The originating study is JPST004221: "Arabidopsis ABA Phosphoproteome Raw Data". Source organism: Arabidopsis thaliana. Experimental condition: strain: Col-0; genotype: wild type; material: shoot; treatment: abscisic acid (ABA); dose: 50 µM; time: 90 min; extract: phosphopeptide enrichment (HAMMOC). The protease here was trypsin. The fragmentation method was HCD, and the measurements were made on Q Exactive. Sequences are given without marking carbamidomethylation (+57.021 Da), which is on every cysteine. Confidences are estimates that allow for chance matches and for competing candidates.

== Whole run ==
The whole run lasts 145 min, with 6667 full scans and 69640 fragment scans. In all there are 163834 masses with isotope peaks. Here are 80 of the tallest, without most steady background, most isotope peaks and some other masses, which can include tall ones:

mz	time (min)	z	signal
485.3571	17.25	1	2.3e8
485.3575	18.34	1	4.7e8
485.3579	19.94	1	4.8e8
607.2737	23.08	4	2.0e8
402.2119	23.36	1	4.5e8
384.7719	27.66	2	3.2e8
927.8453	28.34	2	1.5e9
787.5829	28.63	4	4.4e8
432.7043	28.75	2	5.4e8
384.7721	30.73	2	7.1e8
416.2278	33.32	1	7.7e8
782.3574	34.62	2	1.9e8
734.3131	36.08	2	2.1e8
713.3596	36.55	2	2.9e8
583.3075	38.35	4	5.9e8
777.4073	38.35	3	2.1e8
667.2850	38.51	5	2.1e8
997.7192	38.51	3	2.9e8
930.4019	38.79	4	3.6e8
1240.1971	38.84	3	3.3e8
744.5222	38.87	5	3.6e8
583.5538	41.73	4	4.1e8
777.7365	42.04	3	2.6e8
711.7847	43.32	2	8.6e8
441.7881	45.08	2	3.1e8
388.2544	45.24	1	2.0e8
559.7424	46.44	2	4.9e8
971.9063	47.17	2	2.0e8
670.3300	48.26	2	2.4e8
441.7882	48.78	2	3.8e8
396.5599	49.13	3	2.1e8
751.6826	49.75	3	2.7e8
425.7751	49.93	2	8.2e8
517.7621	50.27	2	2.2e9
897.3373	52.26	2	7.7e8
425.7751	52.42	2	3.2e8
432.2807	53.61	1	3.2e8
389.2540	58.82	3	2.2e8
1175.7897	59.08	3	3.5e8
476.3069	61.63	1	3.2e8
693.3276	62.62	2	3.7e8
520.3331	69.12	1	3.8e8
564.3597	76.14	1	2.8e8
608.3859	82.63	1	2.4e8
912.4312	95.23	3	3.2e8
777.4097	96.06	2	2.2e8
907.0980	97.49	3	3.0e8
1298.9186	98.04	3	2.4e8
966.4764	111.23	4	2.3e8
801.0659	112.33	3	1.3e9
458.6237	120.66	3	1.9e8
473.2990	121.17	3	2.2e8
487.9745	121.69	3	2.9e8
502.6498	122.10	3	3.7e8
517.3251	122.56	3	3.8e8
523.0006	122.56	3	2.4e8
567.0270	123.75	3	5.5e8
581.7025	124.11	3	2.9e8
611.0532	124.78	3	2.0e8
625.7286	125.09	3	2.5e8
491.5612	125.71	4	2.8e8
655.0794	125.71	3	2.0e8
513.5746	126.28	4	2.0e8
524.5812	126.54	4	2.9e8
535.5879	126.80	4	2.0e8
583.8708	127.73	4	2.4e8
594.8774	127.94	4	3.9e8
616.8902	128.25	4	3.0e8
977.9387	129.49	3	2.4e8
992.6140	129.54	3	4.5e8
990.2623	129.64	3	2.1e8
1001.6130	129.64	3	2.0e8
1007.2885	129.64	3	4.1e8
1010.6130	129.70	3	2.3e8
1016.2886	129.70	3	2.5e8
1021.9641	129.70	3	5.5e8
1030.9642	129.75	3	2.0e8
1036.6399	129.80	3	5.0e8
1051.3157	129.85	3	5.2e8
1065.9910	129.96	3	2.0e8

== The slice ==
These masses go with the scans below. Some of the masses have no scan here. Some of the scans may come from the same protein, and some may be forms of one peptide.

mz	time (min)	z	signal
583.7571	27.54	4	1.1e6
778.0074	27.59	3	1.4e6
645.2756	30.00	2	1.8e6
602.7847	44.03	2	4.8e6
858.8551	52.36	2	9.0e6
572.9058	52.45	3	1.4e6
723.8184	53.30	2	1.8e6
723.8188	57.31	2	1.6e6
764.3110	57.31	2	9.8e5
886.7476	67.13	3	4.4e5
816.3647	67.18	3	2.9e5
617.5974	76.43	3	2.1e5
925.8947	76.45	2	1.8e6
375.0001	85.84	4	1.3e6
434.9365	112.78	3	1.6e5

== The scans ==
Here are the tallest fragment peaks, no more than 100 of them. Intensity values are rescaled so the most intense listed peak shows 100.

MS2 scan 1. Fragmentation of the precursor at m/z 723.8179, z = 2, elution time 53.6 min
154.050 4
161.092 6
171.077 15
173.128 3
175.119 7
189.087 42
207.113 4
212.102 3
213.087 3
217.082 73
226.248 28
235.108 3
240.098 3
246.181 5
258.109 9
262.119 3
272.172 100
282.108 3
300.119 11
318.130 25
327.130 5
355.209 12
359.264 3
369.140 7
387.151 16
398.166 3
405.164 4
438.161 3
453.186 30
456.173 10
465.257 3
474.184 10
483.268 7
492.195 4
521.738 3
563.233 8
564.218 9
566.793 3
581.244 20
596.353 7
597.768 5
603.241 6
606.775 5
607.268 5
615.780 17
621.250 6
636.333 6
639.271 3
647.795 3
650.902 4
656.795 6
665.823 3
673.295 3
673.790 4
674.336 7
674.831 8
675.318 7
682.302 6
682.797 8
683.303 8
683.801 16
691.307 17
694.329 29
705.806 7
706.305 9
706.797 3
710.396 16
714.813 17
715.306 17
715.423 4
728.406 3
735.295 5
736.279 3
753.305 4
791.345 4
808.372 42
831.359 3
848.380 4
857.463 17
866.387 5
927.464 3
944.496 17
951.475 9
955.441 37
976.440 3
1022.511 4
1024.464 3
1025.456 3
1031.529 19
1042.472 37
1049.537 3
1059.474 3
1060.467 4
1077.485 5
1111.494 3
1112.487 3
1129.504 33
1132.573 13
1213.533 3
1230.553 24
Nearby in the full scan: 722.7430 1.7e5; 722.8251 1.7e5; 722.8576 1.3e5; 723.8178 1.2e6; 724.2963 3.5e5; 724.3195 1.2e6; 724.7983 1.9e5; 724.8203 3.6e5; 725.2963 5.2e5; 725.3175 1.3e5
Marked peaks: 175.119: y1, 272.172: y2, 453.186: y3, 581.244: y4, 694.329: y5, 808.372: y6, 955.441: y7, 1042.472: y8, 521.738: y8 2+, 1129.504: y9, 1230.553: y10, 615.780: y10 2+, 217.082: b2, 318.130: b3, 405.164: b4, 492.195: b5, 753.305: b7, 866.387: b8, 355.209: y3-H3PO4, 483.268: y4-H3PO4, 563.233: y4-H2O, 564.218: y4-NH3, 596.353: y5-H3PO4, 710.396: y6-H3PO4, 791.345: y6-NH3, 857.463: y7-H3PO4, 944.496: y8-H3PO4, 1024.464: y8-H2O, 1025.456: y8-NH3, 1031.529: y9-H3PO4, 1111.494: y9-H2O, 1112.487: y9-NH3, 1132.573: y10-H3PO4, 1213.533: y10-NH3, 566.793: y10-H3PO4 2+, 606.775: y10-H2O 2+, 607.268: y10-NH3 2+, 300.119: b3-H2O, 387.151: b4-H2O, 474.184: b5-H2O, 621.250: b6-H2O, 735.295: b7-H2O, 736.279: b7-NH3, 848.380: b8-H2O, 976.440: b9-H2O, 1077.485: b10-H3PO4, 189.087: a2, 674.831: parent-H3PO4 2+, 714.813: parent-H2O 2+, 715.306: parent-NH3 2+, 207.113: internal SF-CO, 235.108: internal SF, 262.119: internal FN
Peptide: SETSSFNLQT[Phospho]PR - 99%
Source protein: Probable serine/threonine-protein kinase PBL19 (PBL19, Q9LTC0)

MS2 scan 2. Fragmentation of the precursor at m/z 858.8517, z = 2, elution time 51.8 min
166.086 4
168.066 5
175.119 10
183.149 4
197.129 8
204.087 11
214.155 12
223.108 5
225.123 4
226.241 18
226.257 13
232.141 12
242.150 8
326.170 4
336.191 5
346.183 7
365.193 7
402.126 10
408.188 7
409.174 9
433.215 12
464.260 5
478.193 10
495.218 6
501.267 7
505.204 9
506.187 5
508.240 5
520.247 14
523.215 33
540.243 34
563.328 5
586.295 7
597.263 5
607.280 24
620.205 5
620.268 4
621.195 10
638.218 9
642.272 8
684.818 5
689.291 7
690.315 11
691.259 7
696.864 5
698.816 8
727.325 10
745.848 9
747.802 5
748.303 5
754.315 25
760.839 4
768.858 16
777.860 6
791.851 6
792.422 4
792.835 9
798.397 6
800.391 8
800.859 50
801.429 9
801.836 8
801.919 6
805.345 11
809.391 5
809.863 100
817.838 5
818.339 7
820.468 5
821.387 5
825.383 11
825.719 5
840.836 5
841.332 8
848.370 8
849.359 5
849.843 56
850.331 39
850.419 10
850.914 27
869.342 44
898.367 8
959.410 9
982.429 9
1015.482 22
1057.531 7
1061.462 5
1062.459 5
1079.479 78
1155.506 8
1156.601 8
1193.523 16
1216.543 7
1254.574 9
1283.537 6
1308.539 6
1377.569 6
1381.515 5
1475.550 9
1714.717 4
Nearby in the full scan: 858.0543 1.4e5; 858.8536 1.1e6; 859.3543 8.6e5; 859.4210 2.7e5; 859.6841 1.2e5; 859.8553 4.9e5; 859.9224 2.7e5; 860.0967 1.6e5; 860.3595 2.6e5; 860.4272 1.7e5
Marked peaks: 175.119: y1, 232.141: y2, 346.183: y3, 433.215: y4, 520.247: y5, 607.280: y6, 754.315: y7, 869.342: y8, 982.429: y9, 1079.479: y10, 540.243: y10 2+, 1193.523: y11, 597.263: y11 2+, 1308.539: y12, 1475.550: y13, 242.150: b2, 638.218: b5, 690.315: y7-CH4SO, 805.345: y8-CH4SO, 1015.482: y10-CH4SO, 1061.462: y10-H2O, 1062.459: y10-NH3, 1377.569: y13-H3PO4, 689.291: y13-H3PO4 2+, 225.123: b2-NH3, 620.205: b5-H2O, 621.195: b5-NH3, 214.155: a2, 809.863: parent-H3PO4 2+, 849.843: parent-H2O 2+, 850.331: parent-NH3 2+, 326.170: internal PLD
Peptide: QLS[Phospho]DNPLDM[Oxidation]SSSNGR - 99%
Source protein: Kinesin-like protein KIN-13B (KIN13B, Q940Y8)

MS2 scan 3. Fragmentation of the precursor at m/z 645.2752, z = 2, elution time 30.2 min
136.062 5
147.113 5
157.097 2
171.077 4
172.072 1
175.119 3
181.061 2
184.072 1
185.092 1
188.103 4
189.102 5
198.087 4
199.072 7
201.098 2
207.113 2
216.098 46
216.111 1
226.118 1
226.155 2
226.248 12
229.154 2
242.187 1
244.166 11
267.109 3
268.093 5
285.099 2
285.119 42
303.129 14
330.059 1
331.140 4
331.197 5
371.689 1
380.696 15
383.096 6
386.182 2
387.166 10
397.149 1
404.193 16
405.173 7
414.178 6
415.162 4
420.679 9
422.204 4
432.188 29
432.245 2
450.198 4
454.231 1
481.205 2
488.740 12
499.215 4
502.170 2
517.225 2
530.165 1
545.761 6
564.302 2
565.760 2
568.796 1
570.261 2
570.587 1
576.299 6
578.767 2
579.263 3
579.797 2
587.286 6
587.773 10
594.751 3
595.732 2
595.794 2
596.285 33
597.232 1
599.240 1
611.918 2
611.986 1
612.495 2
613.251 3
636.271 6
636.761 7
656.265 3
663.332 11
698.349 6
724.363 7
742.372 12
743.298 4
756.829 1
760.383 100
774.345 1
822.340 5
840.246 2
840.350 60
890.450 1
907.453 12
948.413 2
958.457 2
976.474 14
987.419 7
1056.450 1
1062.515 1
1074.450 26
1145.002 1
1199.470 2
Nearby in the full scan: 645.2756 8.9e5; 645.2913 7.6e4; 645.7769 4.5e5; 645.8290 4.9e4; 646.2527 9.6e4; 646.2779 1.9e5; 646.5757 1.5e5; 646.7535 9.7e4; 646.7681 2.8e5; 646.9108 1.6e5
Marked peaks: 147.113: y1, 244.166: y2, 331.197: y3, 432.245: y4, 599.240: y5, 656.265: y6, 743.298: y7, 840.350: y8, 420.679: y8 2+, 987.419: y9, 1074.450: y10, 594.751: y11 2+, 216.098: b2, 303.129: b3, 450.198: b4, 226.155: y2-H2O, 742.372: y8-H3PO4, 822.340: y8-H2O, 371.689: y8-H3PO4 2+, 976.474: y10-H3PO4, 1056.450: y10-H2O, 488.740: y10-H3PO4 2+, 545.761: y11-H3PO4 2+, 198.087: b2-H2O, 199.072: b2-NH3, 285.119: b3-H2O, 432.188: b4-H2O, 948.413: b10-H3PO4, 188.103: a2, 422.204: a4, 596.285: parent-H3PO4 2+, 636.271: parent-H2O 2+, 636.761: parent-NH3 2+, 157.097: internal PS-CO, 185.092: internal PS
Peptide: TNSFPSGS[Phospho]TSPK - 50%; TNS[Phospho]FPSGSTSPK - 30%; TNSFPS[Phospho]GSTSPK - 15%
Source protein: Ypt/Rab-GAP domain of gyp1p superfamily protein (F27B13.190, Q9SZR5)

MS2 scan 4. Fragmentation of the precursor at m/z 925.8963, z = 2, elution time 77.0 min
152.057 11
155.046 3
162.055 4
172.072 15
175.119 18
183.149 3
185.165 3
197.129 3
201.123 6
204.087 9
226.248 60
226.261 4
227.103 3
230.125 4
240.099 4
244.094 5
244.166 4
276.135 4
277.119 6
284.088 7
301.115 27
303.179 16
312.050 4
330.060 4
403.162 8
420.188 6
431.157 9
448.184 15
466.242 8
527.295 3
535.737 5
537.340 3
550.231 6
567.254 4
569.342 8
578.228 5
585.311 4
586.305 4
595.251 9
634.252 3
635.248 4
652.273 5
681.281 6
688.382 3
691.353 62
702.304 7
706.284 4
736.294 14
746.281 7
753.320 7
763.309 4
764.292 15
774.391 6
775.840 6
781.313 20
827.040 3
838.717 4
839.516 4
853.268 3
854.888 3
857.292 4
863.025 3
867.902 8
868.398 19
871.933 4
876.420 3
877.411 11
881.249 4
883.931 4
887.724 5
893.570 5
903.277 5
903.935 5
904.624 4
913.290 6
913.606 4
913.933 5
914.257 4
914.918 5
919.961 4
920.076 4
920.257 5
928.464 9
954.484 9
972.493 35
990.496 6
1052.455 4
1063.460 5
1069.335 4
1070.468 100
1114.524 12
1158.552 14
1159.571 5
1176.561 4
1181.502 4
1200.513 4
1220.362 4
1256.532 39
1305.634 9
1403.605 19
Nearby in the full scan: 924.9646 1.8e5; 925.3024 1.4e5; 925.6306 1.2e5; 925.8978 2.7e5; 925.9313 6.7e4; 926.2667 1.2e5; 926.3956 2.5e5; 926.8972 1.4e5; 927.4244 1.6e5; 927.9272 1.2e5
Marked peaks: 175.119: y1, 303.179: y3, 466.242: y4, 691.353: y6, 1070.468: y9, 535.737: y9 2+, 1256.532: y11, 1403.605: y12, 702.304: y12 2+, 775.840: y13 2+, 172.072: b2, 301.115: b3, 448.184: b4, 595.251: b5, 652.273: b6, 781.313: b7, 774.391: y7-H3PO4, 972.493: y9-H3PO4, 1052.455: y9-H2O, 1181.502: y10-H2O, 1158.552: y11-H3PO4, 1305.634: y12-H3PO4, 155.046: b2-NH3, 284.088: b3-NH3, 431.157: b4-NH3, 578.228: b5-NH3, 635.248: b6-NH3, 763.309: b7-H2O, 764.292: b7-NH3, 420.188: a4, 567.254: a5, 753.320: a7, 227.103: internal EP, 244.094: internal NE, 277.119: internal EF
Peptide: GNEFFGEPTT[Phospho]PQYGAR - 98%
Source protein: Kinesin-like protein KIN-13B (KIN13B, Q940Y8)

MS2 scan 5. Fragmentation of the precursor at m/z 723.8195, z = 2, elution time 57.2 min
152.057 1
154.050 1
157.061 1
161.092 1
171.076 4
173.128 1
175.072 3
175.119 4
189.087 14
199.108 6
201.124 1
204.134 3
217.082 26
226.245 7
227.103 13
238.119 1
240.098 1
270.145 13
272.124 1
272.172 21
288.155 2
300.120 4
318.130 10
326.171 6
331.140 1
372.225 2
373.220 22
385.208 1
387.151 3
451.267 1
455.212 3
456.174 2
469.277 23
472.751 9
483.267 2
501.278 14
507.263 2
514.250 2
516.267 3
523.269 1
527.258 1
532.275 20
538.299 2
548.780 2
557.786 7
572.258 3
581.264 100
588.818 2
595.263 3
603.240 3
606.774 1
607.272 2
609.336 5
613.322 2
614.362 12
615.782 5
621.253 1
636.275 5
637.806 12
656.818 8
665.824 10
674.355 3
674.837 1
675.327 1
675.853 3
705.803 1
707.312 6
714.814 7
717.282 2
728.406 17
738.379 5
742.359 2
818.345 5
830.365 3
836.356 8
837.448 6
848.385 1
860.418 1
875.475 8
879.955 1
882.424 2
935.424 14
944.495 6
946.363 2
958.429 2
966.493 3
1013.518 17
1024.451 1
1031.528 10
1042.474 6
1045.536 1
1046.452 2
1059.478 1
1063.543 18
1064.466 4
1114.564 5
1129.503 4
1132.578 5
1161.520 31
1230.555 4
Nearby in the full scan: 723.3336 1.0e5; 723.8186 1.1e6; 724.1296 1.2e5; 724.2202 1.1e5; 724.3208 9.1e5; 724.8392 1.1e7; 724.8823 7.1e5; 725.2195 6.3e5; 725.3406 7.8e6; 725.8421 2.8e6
Same precursor as scan 1, but 4 min later. A modification may sit on another residue here, which would move the fragments between the two sites. Recurring here: that scan's b2, b3, y1, y2, y8, y9, y10 and y10 2+.
Marked peaks: 175.119: y1, 272.172: y2, 373.220: y3, 501.278: y4, 614.362: y5, 728.406: y6, 875.475: y7, 1042.474: y8, 1129.503: y9, 1230.555: y10, 615.782: y10 2+, 217.082: b2, 318.130: b3, 946.363: b8, 483.267: y4-H2O, 944.495: y8-H3PO4, 472.751: y8-H3PO4 2+, 1031.528: y9-H3PO4, 516.267: y9-H3PO4 2+, 1132.578: y10-H3PO4, 606.774: y10-H2O 2+, 607.272: y10-NH3 2+, 300.120: b3-H2O, 387.151: b4-H2O, 621.253: b6-H3PO4, 848.385: b8-H3PO4, 189.087: a2, 714.814: parent-H2O 2+
Peptide: SETSS[Phospho]FNLQTPR - 99%
Source protein: Probable serine/threonine-protein kinase PBL19 (PBL19, Q9LTC0)

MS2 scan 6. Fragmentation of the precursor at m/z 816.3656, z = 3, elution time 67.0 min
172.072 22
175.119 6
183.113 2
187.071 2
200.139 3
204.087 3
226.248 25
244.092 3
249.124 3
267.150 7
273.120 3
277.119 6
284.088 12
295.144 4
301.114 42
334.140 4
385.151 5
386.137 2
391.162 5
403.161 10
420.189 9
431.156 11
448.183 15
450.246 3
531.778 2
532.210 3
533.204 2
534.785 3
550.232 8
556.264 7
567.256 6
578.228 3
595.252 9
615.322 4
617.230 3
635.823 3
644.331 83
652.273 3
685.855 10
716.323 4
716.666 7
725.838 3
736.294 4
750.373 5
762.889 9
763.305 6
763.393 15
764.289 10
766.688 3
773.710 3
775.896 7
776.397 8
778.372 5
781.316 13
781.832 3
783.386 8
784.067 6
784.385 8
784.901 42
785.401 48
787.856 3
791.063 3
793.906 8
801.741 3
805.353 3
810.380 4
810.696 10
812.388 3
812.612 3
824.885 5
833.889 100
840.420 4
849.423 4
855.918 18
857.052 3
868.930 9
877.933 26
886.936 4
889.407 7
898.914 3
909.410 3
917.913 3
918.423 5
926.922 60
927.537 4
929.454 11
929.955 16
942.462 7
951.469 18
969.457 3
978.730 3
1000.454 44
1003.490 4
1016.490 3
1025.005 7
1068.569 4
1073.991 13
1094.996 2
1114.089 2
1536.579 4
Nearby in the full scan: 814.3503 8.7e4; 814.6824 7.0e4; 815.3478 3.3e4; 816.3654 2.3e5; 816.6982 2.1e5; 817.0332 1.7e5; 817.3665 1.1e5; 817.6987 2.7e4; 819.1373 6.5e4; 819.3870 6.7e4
Relative to scan 4, the neutral mass is about 596.30 Da heavier. Shared peaks include that scan's b2, b3, b4, b5, b6, b7 and y1. Moved by the same mass, divided by the ion's charge: that scan's y9 2+ to 833.889 (y14 2+ here), y12 2+ to 1000.454 (y17 2+ here), y13 2+ to 1073.991 (y18 2+ here).
Marked peaks: 175.119: y1, 615.322: y5, 450.246: y8 2+, 531.778: y9 2+, 644.331: y11 2+, 833.889: y14 2+, 926.922: y16 2+, 1000.454: y17 2+, 1073.991: y18 2+, 172.072: b2, 301.114: b3, 448.183: b4, 595.252: b5, 652.273: b6, 781.316: b7, 635.823: y11-NH3 2+, 685.855: y12-H3PO4 2+, 725.838: y12-H2O 2+, 784.901: y14-H3PO4 2+, 824.885: y14-H2O 2+, 849.423: y15-H3PO4 2+, 889.407: y15-H2O 2+, 877.933: y16-H3PO4 2+, 917.913: y16-H2O 2+, 951.469: y17-H3PO4 2+, 1025.005: y18-H3PO4 2+, 284.088: b3-NH3, 431.156: b4-NH3, 578.228: b5-NH3, 763.305: b7-H2O, 764.289: b7-NH3, 273.120: a3, 420.189: a4, 567.256: a5, 810.696: parent-NH3 3+, 187.071: internal GE, 244.092: internal NE, 249.124: internal EF-CO, 267.150: internal FF-CO, 277.119: internal EF, 295.144: internal FF, 334.140: internal FGE, 391.162: internal NEF, 785.401: y14-H3PO4 2+ M+1
Peptide: GNEFFGEPTT[Phospho]PQYGARPTNQR - 95%
Source protein: Kinesin-like protein KIN-13B (KIN13B, Q940Y8)

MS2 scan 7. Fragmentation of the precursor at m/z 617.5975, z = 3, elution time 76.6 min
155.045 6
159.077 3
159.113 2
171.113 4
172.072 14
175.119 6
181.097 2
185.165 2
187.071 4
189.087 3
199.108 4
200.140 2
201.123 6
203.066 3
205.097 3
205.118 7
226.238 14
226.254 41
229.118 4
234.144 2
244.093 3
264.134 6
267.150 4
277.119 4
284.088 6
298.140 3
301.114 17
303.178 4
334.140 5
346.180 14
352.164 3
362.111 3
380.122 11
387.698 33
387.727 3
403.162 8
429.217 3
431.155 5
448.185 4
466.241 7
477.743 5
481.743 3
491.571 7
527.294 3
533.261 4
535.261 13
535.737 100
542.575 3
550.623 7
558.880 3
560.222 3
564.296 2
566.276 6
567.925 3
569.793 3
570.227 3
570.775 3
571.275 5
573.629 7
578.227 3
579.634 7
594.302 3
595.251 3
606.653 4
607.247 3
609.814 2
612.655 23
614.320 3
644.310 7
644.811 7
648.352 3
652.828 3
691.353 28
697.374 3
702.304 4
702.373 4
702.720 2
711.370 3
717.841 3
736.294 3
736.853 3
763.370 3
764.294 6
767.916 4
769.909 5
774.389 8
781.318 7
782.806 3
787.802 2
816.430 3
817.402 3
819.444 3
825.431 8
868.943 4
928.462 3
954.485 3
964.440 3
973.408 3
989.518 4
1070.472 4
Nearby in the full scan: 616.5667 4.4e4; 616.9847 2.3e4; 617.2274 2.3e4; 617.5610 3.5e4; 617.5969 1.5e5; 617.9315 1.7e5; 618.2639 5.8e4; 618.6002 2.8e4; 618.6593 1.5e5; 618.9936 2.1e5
The same neutral mass as scan 4, in a different charge state and at about the same time. The peaks in common include that scan's b7, y1, y3, y4, y6, y9, y9 2+ and y12 2+.
Marked peaks: 175.119: y1, 303.178: y3, 466.241: y4, 594.302: y5, 691.353: y6, 346.180: y6 2+, 973.408: y8, 1070.472: y9, 535.737: y9 2+, 702.304: y12 2+, 172.072: b2, 301.114: b3, 448.185: b4, 595.251: b5, 781.318: b7, 774.389: y7-H3PO4, 387.698: y7-H3PO4 2+, 155.045: b2-NH3, 284.088: b3-NH3, 431.155: b4-NH3, 578.227: b5-NH3, 764.294: b7-NH3, 159.077: internal GE-CO, 171.113: internal PT-CO, 181.097: internal PT-H2O, 187.071: internal GE, 199.108: internal PT, 205.097: internal FG, 244.093: internal NE, 277.119: internal EF, 334.140: internal FGE, 352.164: internal FFG, 362.111: internal PTT[Phospho]-H2O, 380.122: internal PTT[Phospho]
Peptide: GNEFFGEPTT[Phospho]PQYGAR - 99%
Source protein: Kinesin-like protein KIN-13B (KIN13B, Q940Y8)

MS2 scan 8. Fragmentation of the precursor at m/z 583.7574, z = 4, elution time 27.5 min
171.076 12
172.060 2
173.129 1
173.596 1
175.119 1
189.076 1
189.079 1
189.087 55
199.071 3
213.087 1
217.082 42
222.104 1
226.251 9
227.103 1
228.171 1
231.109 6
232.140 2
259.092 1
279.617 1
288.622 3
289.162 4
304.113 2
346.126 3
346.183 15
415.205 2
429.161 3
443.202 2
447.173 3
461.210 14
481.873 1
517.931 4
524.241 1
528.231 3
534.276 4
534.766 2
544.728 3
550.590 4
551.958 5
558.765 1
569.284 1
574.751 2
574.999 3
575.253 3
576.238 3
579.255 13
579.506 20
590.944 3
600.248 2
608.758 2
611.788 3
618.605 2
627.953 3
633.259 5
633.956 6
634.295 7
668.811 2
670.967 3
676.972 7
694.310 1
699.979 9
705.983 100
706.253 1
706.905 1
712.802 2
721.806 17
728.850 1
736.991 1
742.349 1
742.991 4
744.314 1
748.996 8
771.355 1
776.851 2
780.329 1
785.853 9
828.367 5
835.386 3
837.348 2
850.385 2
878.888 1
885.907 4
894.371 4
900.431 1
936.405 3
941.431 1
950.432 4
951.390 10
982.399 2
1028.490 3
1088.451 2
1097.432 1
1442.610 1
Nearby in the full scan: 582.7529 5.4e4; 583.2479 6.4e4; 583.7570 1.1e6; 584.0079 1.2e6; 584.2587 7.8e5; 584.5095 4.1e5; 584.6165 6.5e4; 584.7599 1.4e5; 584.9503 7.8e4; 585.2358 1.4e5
Marked peaks: 175.119: y1, 232.140: y2, 289.162: y3, 346.183: y4, 173.596: y4 2+, 461.210: y5, 231.109: y5 2+, 576.238: y6, 288.622: y6 2+, 633.259: y7, 780.329: y8, 837.348: y9, 894.371: y10, 951.390: y11, 1088.451: y12, 544.728: y12 2+, 608.758: y13 2+, 1442.610: y15, 721.806: y15 2+, 785.853: y16 2+, 524.241: y16 3+, 835.386: y17 2+, 885.907: y18 2+, 590.944: y18 3+, 950.432: y19 2+, 633.956: y19 3+, 676.972: y20 3+, 705.983: y21 3+, 748.996: y22 3+, 217.082: b2, 304.113: b3, 776.851: b15 2+, 850.385: b16 2+, 878.888: b17 2+, 936.405: b18 2+, 279.617: y6-H2O 2+, 600.248: y13-NH3 2+, 712.802: y15-H2O 2+, 941.431: y19-H2O 2+, 199.071: b2-H2O, 189.087: a2, 579.255: parent-H2O 4+, 579.506: parent-NH3 4+, 227.103: internal PE, 228.171: internal VK, 259.092: internal EE, 346.126: internal ESE, 447.173: internal SEET, 634.295: y19 3+ M+1
Peptide: SESEETVKPEQHGGGFGDN[Deamidated]GGGR - 99%
Source protein: Glycine-rich protein 3 short isoform (GRP3S, Q9ZSJ6)

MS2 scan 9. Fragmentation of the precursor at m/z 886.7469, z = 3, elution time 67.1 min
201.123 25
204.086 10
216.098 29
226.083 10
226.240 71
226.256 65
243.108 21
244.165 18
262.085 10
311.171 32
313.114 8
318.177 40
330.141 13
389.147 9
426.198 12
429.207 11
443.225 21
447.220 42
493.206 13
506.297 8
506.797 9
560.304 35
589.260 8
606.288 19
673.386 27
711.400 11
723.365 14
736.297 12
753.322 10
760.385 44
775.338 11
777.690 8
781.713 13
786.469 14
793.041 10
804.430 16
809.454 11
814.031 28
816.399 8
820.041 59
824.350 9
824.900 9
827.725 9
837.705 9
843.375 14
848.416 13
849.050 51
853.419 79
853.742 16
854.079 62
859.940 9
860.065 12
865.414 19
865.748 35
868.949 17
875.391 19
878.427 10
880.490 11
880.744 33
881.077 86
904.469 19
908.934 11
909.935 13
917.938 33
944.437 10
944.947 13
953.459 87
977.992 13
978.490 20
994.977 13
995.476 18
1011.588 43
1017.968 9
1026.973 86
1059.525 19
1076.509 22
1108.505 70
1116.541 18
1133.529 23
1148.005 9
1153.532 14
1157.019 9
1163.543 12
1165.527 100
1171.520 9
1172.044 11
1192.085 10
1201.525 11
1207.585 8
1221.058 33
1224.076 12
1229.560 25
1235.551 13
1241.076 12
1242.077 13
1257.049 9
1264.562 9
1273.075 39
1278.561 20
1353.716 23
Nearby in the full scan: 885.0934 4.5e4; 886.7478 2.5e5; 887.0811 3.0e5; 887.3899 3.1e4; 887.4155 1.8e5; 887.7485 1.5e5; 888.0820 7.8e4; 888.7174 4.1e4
Marked peaks: 318.177: y3, 447.220: y4, 560.304: y5, 673.386: y6, 786.469: y7, 1011.588: y9, 506.297: y9 2+, 760.385: y13 2+, 824.900: y14 2+, 853.419: y15 2+, 917.938: y16 2+, 953.459: y17 2+, 1026.973: y18 2+, 1108.505: y19 2+, 1165.527: y20 2+, 1229.560: y21 2+, 820.041: y21 3+, 1273.075: y22 2+, 849.050: y22 3+, 201.123: b2, 443.225: b4, 606.288: b5, 753.322: b6, 429.207: y4-H2O, 723.365: y12-NH3 2+, 711.400: y13-H3PO4 2+, 816.399: y14-NH3 2+, 804.430: y15-H3PO4 2+, 868.949: y16-H3PO4 2+, 908.934: y16-H2O 2+, 904.469: y17-H3PO4 2+, 944.947: y17-NH3 2+, 977.992: y18-H3PO4 2+, 994.977: y18-CH4SO 2+, 1017.968: y18-H2O 2+, 1059.525: y19-H3PO4 2+, 1076.509: y19-CH4SO 2+, 1116.541: y20-H3PO4 2+, 1133.529: y20-CH4SO 2+, 1157.019: y20-NH3 2+, 1224.076: y22-H3PO4 2+, 1241.076: y22-CH4SO 2+, 1264.562: y22-NH3 2+, 311.171: b3-H2O, 426.198: b4-NH3, 589.260: b5-NH3, 736.297: b6-NH3, 775.338: b14-H3PO4 2+, 944.437: b17-H3PO4 2+, 1207.585: b22-H3PO4 2+, 854.079: parent-H3PO4 3+, 865.414: parent-CH4SO 3+, 880.744: parent-H2O 3+, 881.077: parent-NH3 3+, 216.098: internal SQ, 243.108: internal QN, 330.141: internal SQN, 493.206: internal SQNY, 506.797: y9 2+ M+1, 865.748: parent-CH4SO 3+ M+1, 978.490: y18-H3PO4 2+ M+1, 995.476: y18-CH4SO 2+ M+1
Peptide: ISQNYM[Oxidation]AEGEGQRS[Phospho]PQLLLEGNK - 99%
Source protein: Telomere repeat-binding factor 3 (TRB3, Q9M2X3)

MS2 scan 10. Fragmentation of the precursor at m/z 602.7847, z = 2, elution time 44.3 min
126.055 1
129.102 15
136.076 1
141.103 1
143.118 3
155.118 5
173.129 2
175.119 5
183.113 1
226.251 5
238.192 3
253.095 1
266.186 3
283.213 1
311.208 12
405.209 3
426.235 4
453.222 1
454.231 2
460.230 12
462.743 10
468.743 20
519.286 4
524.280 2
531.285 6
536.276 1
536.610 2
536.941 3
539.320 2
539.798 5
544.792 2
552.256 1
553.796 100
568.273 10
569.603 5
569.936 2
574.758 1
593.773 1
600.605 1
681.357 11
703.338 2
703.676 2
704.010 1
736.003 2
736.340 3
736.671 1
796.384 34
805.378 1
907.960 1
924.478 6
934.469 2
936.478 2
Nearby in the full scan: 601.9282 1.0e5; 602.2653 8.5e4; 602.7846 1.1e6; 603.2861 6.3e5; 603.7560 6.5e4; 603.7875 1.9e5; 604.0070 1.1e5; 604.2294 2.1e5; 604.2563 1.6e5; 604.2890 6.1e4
Marked peaks: 175.119: y1, 405.209: y3, 568.273: y4, 681.357: y5, 796.384: y6, 924.478: y7, 462.743: y7 2+, 519.286: y8 2+, 454.231: y7-NH3 2+, 183.113: b2-H3PO4, 311.208: b3-H3PO4, 426.235: b4-H3PO4, 539.320: b5-H3PO4, 253.095: a2, 553.796: parent-H3PO4 2+, 593.773: parent-H2O 2+, 136.076: Y immonium
Peptide: S[Phospho]IKDLYTER - 99%
Source protein: Probable serine/threonine-protein kinase PBL19 (PBL19, Q9LTC0)

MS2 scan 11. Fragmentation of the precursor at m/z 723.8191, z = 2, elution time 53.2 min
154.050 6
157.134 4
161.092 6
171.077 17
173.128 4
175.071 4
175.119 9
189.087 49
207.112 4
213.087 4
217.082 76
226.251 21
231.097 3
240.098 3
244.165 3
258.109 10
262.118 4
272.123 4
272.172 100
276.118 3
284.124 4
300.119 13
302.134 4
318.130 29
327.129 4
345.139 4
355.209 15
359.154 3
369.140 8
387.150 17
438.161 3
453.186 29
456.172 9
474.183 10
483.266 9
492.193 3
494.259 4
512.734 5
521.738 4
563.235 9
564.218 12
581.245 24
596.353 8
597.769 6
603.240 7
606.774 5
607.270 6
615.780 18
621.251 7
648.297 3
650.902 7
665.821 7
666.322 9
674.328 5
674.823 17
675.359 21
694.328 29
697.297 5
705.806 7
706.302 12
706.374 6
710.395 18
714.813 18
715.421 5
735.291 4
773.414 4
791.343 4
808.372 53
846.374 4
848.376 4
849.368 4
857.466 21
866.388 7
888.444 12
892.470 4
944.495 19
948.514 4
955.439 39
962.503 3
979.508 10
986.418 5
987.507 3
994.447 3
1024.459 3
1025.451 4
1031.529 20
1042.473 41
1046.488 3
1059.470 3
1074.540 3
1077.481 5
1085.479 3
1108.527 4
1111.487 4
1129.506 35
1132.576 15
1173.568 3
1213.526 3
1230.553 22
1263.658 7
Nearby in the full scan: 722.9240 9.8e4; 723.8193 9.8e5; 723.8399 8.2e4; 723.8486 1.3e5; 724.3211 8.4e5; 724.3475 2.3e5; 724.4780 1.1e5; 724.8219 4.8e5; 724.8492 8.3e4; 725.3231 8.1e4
Same precursor as scan 5, but 4 min earlier. A modification may sit on another residue here, which would move the fragments between the two sites. Recurring here: scan 5's b2, b3, y1, y2, y8, y9, y10 and y10 2+.
Marked peaks: 175.119: y1, 272.172: y2, 453.186: y3, 581.245: y4, 694.328: y5, 808.372: y6, 955.439: y7, 1042.473: y8, 521.738: y8 2+, 1129.506: y9, 1230.553: y10, 615.780: y10 2+, 217.082: b2, 318.130: b3, 492.193: b5, 866.388: b8, 994.447: b9, 355.209: y3-H3PO4, 483.266: y4-H3PO4, 563.235: y4-H2O, 564.218: y4-NH3, 596.353: y5-H3PO4, 710.395: y6-H3PO4, 791.343: y6-NH3, 857.466: y7-H3PO4, 944.495: y8-H3PO4, 1024.459: y8-H2O, 1025.451: y8-NH3, 512.734: y8-H2O 2+, 1031.529: y9-H3PO4, 1111.487: y9-H2O, 1132.576: y10-H3PO4, 1213.526: y10-NH3, 606.774: y10-H2O 2+, 607.270: y10-NH3 2+, 300.119: b3-H2O, 387.150: b4-H2O, 474.183: b5-H2O, 621.251: b6-H2O, 735.291: b7-H2O, 848.376: b8-H2O, 849.368: b8-NH3, 1077.481: b10-H3PO4, 189.087: a2, 674.823: parent-H3PO4 2+, 714.813: parent-H2O 2+, 175.071: internal SS, 213.087: internal ET-H2O, 231.097: internal ET, 258.109: internal TSS-H2O, 262.118: internal FN, 276.118: internal TSS
Peptide: SETSSFNLQT[Phospho]PR - 99%
Source protein: Probable serine/threonine-protein kinase PBL19 (PBL19, Q9LTC0)

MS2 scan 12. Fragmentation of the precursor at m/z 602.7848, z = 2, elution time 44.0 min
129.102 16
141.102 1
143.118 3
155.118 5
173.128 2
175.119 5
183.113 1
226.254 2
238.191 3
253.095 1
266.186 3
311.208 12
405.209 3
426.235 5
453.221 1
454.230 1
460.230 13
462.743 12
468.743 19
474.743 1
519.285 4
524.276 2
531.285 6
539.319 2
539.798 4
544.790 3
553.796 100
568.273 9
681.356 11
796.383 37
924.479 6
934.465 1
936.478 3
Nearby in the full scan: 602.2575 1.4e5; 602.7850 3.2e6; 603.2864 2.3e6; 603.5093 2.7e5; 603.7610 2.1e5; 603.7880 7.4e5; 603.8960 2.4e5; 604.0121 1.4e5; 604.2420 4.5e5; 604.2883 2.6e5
The same precursor as scan 10 and at about the same time. Shared peaks include scan 10's y1, y3, y4, y5, y6, y7, y7 2+ and y8 2+.
Marked peaks: 175.119: y1, 405.209: y3, 568.273: y4, 681.356: y5, 796.383: y6, 924.479: y7, 462.743: y7 2+, 519.285: y8 2+, 454.230: y7-NH3 2+, 183.113: b2-H3PO4, 311.208: b3-H3PO4, 426.235: b4-H3PO4, 539.319: b5-H3PO4, 253.095: a2, 553.796: parent-H3PO4 2+
Peptide: S[Phospho]IKDLYTER - 99%
Source protein: Probable serine/threonine-protein kinase PBL19 (PBL19, Q9LTC0)

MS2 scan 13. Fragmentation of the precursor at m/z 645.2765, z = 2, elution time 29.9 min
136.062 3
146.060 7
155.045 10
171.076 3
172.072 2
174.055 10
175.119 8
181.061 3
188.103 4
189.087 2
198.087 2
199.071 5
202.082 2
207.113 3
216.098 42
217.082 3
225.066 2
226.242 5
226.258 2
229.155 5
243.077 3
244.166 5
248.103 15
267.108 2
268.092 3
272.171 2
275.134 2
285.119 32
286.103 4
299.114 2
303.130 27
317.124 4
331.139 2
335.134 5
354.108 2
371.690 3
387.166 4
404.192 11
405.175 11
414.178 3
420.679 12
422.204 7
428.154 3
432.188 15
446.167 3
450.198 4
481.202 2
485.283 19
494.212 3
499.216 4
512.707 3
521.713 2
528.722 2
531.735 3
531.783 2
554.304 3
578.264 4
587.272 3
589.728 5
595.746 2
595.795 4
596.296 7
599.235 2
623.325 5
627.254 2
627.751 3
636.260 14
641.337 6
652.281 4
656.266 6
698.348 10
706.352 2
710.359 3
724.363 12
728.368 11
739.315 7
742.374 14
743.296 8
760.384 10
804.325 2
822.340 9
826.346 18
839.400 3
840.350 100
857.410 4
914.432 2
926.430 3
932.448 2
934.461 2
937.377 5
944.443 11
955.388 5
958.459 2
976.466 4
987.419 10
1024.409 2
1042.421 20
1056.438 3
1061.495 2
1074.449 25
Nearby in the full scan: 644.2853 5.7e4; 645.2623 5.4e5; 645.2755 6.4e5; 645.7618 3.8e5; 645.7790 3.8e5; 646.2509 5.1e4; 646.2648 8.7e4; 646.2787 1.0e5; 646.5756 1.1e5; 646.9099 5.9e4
Marked peaks: 244.166: y2, 656.266: y6, 743.296: y7, 840.350: y8, 420.679: y8 2+, 987.419: y9, 494.212: y9 2+, 1074.449: y10, 216.098: b2, 303.130: b3, 450.198: b4, 742.374: y8-H3PO4, 822.340: y8-H2O, 371.690: y8-H3PO4 2+, 976.466: y10-H3PO4, 1056.438: y10-H2O, 528.722: y10-H2O 2+, 198.087: b2-H2O, 199.071: b2-NH3, 285.119: b3-H2O, 286.103: b3-NH3, 432.188: b4-H2O, 188.103: a2, 275.134: a3, 422.204: a4, 171.076: internal ST-H2O, 189.087: internal ST, 202.082: internal NS
Peptide: TNSFPSGSTS[Phospho]PK - 75%; TNSFPSGS[Phospho]TSPK - 15%; TNSFPSGST[Phospho]SPK - 10%
Source protein: Ypt/Rab-GAP domain of gyp1p superfamily protein (F27B13.190, Q9SZR5)

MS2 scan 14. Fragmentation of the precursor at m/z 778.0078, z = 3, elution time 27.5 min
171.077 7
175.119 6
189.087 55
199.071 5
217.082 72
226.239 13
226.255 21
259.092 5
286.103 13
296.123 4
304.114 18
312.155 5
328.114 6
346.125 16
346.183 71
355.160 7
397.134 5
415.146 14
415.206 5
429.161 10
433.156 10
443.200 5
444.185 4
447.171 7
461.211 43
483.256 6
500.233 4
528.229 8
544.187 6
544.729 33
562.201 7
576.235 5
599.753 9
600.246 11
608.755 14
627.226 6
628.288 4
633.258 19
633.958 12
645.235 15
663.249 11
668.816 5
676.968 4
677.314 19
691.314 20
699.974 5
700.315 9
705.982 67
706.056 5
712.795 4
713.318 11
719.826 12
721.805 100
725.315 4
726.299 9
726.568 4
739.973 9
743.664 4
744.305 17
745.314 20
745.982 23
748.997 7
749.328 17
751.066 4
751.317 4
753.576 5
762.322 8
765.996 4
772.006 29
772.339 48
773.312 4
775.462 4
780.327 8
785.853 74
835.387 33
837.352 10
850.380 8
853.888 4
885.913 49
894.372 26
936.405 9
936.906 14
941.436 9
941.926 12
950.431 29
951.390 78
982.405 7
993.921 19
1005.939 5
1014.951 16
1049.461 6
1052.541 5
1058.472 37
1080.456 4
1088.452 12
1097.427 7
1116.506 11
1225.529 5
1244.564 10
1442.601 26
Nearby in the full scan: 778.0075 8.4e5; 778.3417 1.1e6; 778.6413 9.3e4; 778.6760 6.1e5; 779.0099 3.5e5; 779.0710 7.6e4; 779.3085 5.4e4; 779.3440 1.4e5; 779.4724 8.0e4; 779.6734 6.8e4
The same neutral mass as scan 8, in a different charge state and at about the same time. Recurring here: scan 8's y15 2+, y16 2+, y17 2+, y18 2+, y19 2+, y20 3+, y21 3+ and y22 3+.
Marked peaks: 175.119: y1, 346.183: y4, 461.211: y5, 576.235: y6, 633.258: y7, 780.327: y8, 837.352: y9, 894.372: y10, 951.390: y11, 1088.452: y12, 544.729: y12 2+, 608.755: y13 2+, 1442.601: y15, 721.805: y15 2+, 785.853: y16 2+, 835.387: y17 2+, 885.913: y18 2+, 950.431: y19 2+, 1014.951: y20 2+, 676.968: y20 3+, 1058.472: y21 2+, 705.982: y21 3+, 748.997: y22 3+, 217.082: b2, 304.114: b3, 433.156: b4, 562.201: b5, 663.249: b6, 762.322: b7, 1116.506: b10, 1244.564: b11, 691.314: b12 2+, 719.826: b13 2+, 850.380: b16 2+, 936.405: b18 2+, 993.921: b19 2+, 444.185: y5-NH3, 599.753: y13-H2O 2+, 600.246: y13-NH3 2+, 712.795: y15-H2O 2+, 941.436: y19-H2O 2+, 941.926: y19-NH3 2+, 1005.939: y20-H2O 2+, 1049.461: y21-H2O 2+, 199.071: b2-H2O, 286.103: b3-H2O, 415.146: b4-H2O, 544.187: b5-H2O, 645.235: b6-H2O, 744.305: b7-H2O, 189.087: a2, 772.006: parent-H2O 3+, 772.339: parent-NH3 3+, 259.092: internal EE, 328.114: internal ESE-H2O, 346.125: internal ESE, 355.160: internal PEQ, 447.171: internal SEET, 483.256: internal KPEQ, 749.328: y22 3+ M+1, 936.906: b18 2+ M+1
Peptide: SESEETVKPEQHGGGFGDN[Deamidated]GGGR - 99%
Source protein: Glycine-rich protein 3 short isoform (GRP3S, Q9ZSJ6)

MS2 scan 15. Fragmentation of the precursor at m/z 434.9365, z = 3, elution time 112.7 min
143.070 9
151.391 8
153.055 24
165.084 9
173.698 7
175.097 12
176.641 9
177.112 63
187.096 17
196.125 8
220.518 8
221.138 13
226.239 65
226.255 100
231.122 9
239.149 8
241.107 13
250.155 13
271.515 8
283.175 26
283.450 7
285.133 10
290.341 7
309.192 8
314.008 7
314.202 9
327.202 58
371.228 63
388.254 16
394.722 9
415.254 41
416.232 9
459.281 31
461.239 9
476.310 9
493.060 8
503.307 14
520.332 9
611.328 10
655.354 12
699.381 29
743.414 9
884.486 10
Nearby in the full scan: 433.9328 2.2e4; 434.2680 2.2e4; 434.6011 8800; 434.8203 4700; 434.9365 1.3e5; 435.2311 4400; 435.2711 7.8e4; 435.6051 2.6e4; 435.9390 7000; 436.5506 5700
Marked peaks: nothing assigned
Peptide: no reliable match

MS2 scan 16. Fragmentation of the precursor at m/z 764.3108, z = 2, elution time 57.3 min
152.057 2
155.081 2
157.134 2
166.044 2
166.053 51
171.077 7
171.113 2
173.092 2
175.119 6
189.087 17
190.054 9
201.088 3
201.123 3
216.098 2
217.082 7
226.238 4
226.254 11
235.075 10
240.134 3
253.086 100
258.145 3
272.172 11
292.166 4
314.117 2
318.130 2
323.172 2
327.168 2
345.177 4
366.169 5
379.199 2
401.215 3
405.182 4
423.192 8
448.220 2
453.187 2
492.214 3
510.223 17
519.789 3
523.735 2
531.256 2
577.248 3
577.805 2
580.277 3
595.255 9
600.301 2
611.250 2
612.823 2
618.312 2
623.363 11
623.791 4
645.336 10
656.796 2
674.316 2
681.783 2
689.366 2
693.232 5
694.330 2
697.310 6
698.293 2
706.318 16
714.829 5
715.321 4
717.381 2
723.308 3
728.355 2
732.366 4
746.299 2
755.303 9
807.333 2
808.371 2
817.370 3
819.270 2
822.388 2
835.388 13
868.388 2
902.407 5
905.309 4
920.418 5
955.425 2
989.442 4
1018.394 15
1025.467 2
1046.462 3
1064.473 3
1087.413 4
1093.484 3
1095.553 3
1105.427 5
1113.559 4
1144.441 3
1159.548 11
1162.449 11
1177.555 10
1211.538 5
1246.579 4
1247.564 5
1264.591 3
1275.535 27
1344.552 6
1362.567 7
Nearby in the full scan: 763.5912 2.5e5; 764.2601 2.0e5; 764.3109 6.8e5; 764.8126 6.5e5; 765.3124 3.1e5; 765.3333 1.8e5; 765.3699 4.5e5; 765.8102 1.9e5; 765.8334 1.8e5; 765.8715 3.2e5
Marked peaks: 175.119: y1, 272.172: y2, 453.187: y3, 694.330: y5, 808.371: y6, 217.082: b2, 318.130: b3, 189.087: a2
Peptide: SETS[Phospho]SFNLQT[Phospho]PR at M+1 - 35%; SETSS[Phospho]FNLQT[Phospho]PR at M+1 - 15%
Source protein: Probable serine/threonine-protein kinase PBL19 (PBL19, Q9LTC0), if the peptide is right

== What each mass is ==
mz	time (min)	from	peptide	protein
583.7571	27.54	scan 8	SESEETVKPEQHGGGFGDN[Deamidated]GGGR	GRP3S
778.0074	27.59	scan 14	SESEETVKPEQHGGGFGDN[Deamidated]GGGR	GRP3S
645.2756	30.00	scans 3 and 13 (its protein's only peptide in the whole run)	TNSFPSGSTS[Phospho]PK (site uncertain)	F27B13.190 (rests on one peptide)
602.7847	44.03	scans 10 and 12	S[Phospho]IKDLYTER	PBL19
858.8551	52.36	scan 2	QLS[Phospho]DNPLDM[Oxidation]SSSNGR	KIN13B
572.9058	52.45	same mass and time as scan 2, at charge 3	QLS[Phospho]DNPLDM[Oxidation]SSSNGR	KIN13B
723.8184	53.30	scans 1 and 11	SETSSFNLQT[Phospho]PR	PBL19
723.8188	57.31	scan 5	SETSS[Phospho]FNLQTPR	PBL19
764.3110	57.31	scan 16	SETS[Phospho]SFNLQT[Phospho]PR at M+1 (only a guess)	PBL19, if the peptide is right
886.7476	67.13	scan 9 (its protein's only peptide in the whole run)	ISQNYM[Oxidation]AEGEGQRS[Phospho]PQLLLEGNK	TRB3 (rests on one peptide)
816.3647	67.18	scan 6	GNEFFGEPTT[Phospho]PQYGARPTNQR	KIN13B
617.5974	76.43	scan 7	GNEFFGEPTT[Phospho]PQYGAR	KIN13B
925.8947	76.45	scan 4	GNEFFGEPTT[Phospho]PQYGAR	KIN13B
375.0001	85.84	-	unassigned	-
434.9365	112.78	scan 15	unassigned	-

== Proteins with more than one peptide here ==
- Scans 1, 5, 10, 11 and 12: 2 peptides of Probable serine/threonine-protein kinase PBL19 (PBL19, Q9LTC0). These scans cover residues 41-52 and 59-67 of its 410 residues. Scan 16 may belong here too.
- Scans 2, 4, 6 and 7: 3 peptides of Kinesin-like protein KIN-13B (KIN13B, Q940Y8). These scans cover residues 17-31 and 71-91 of its 684 residues.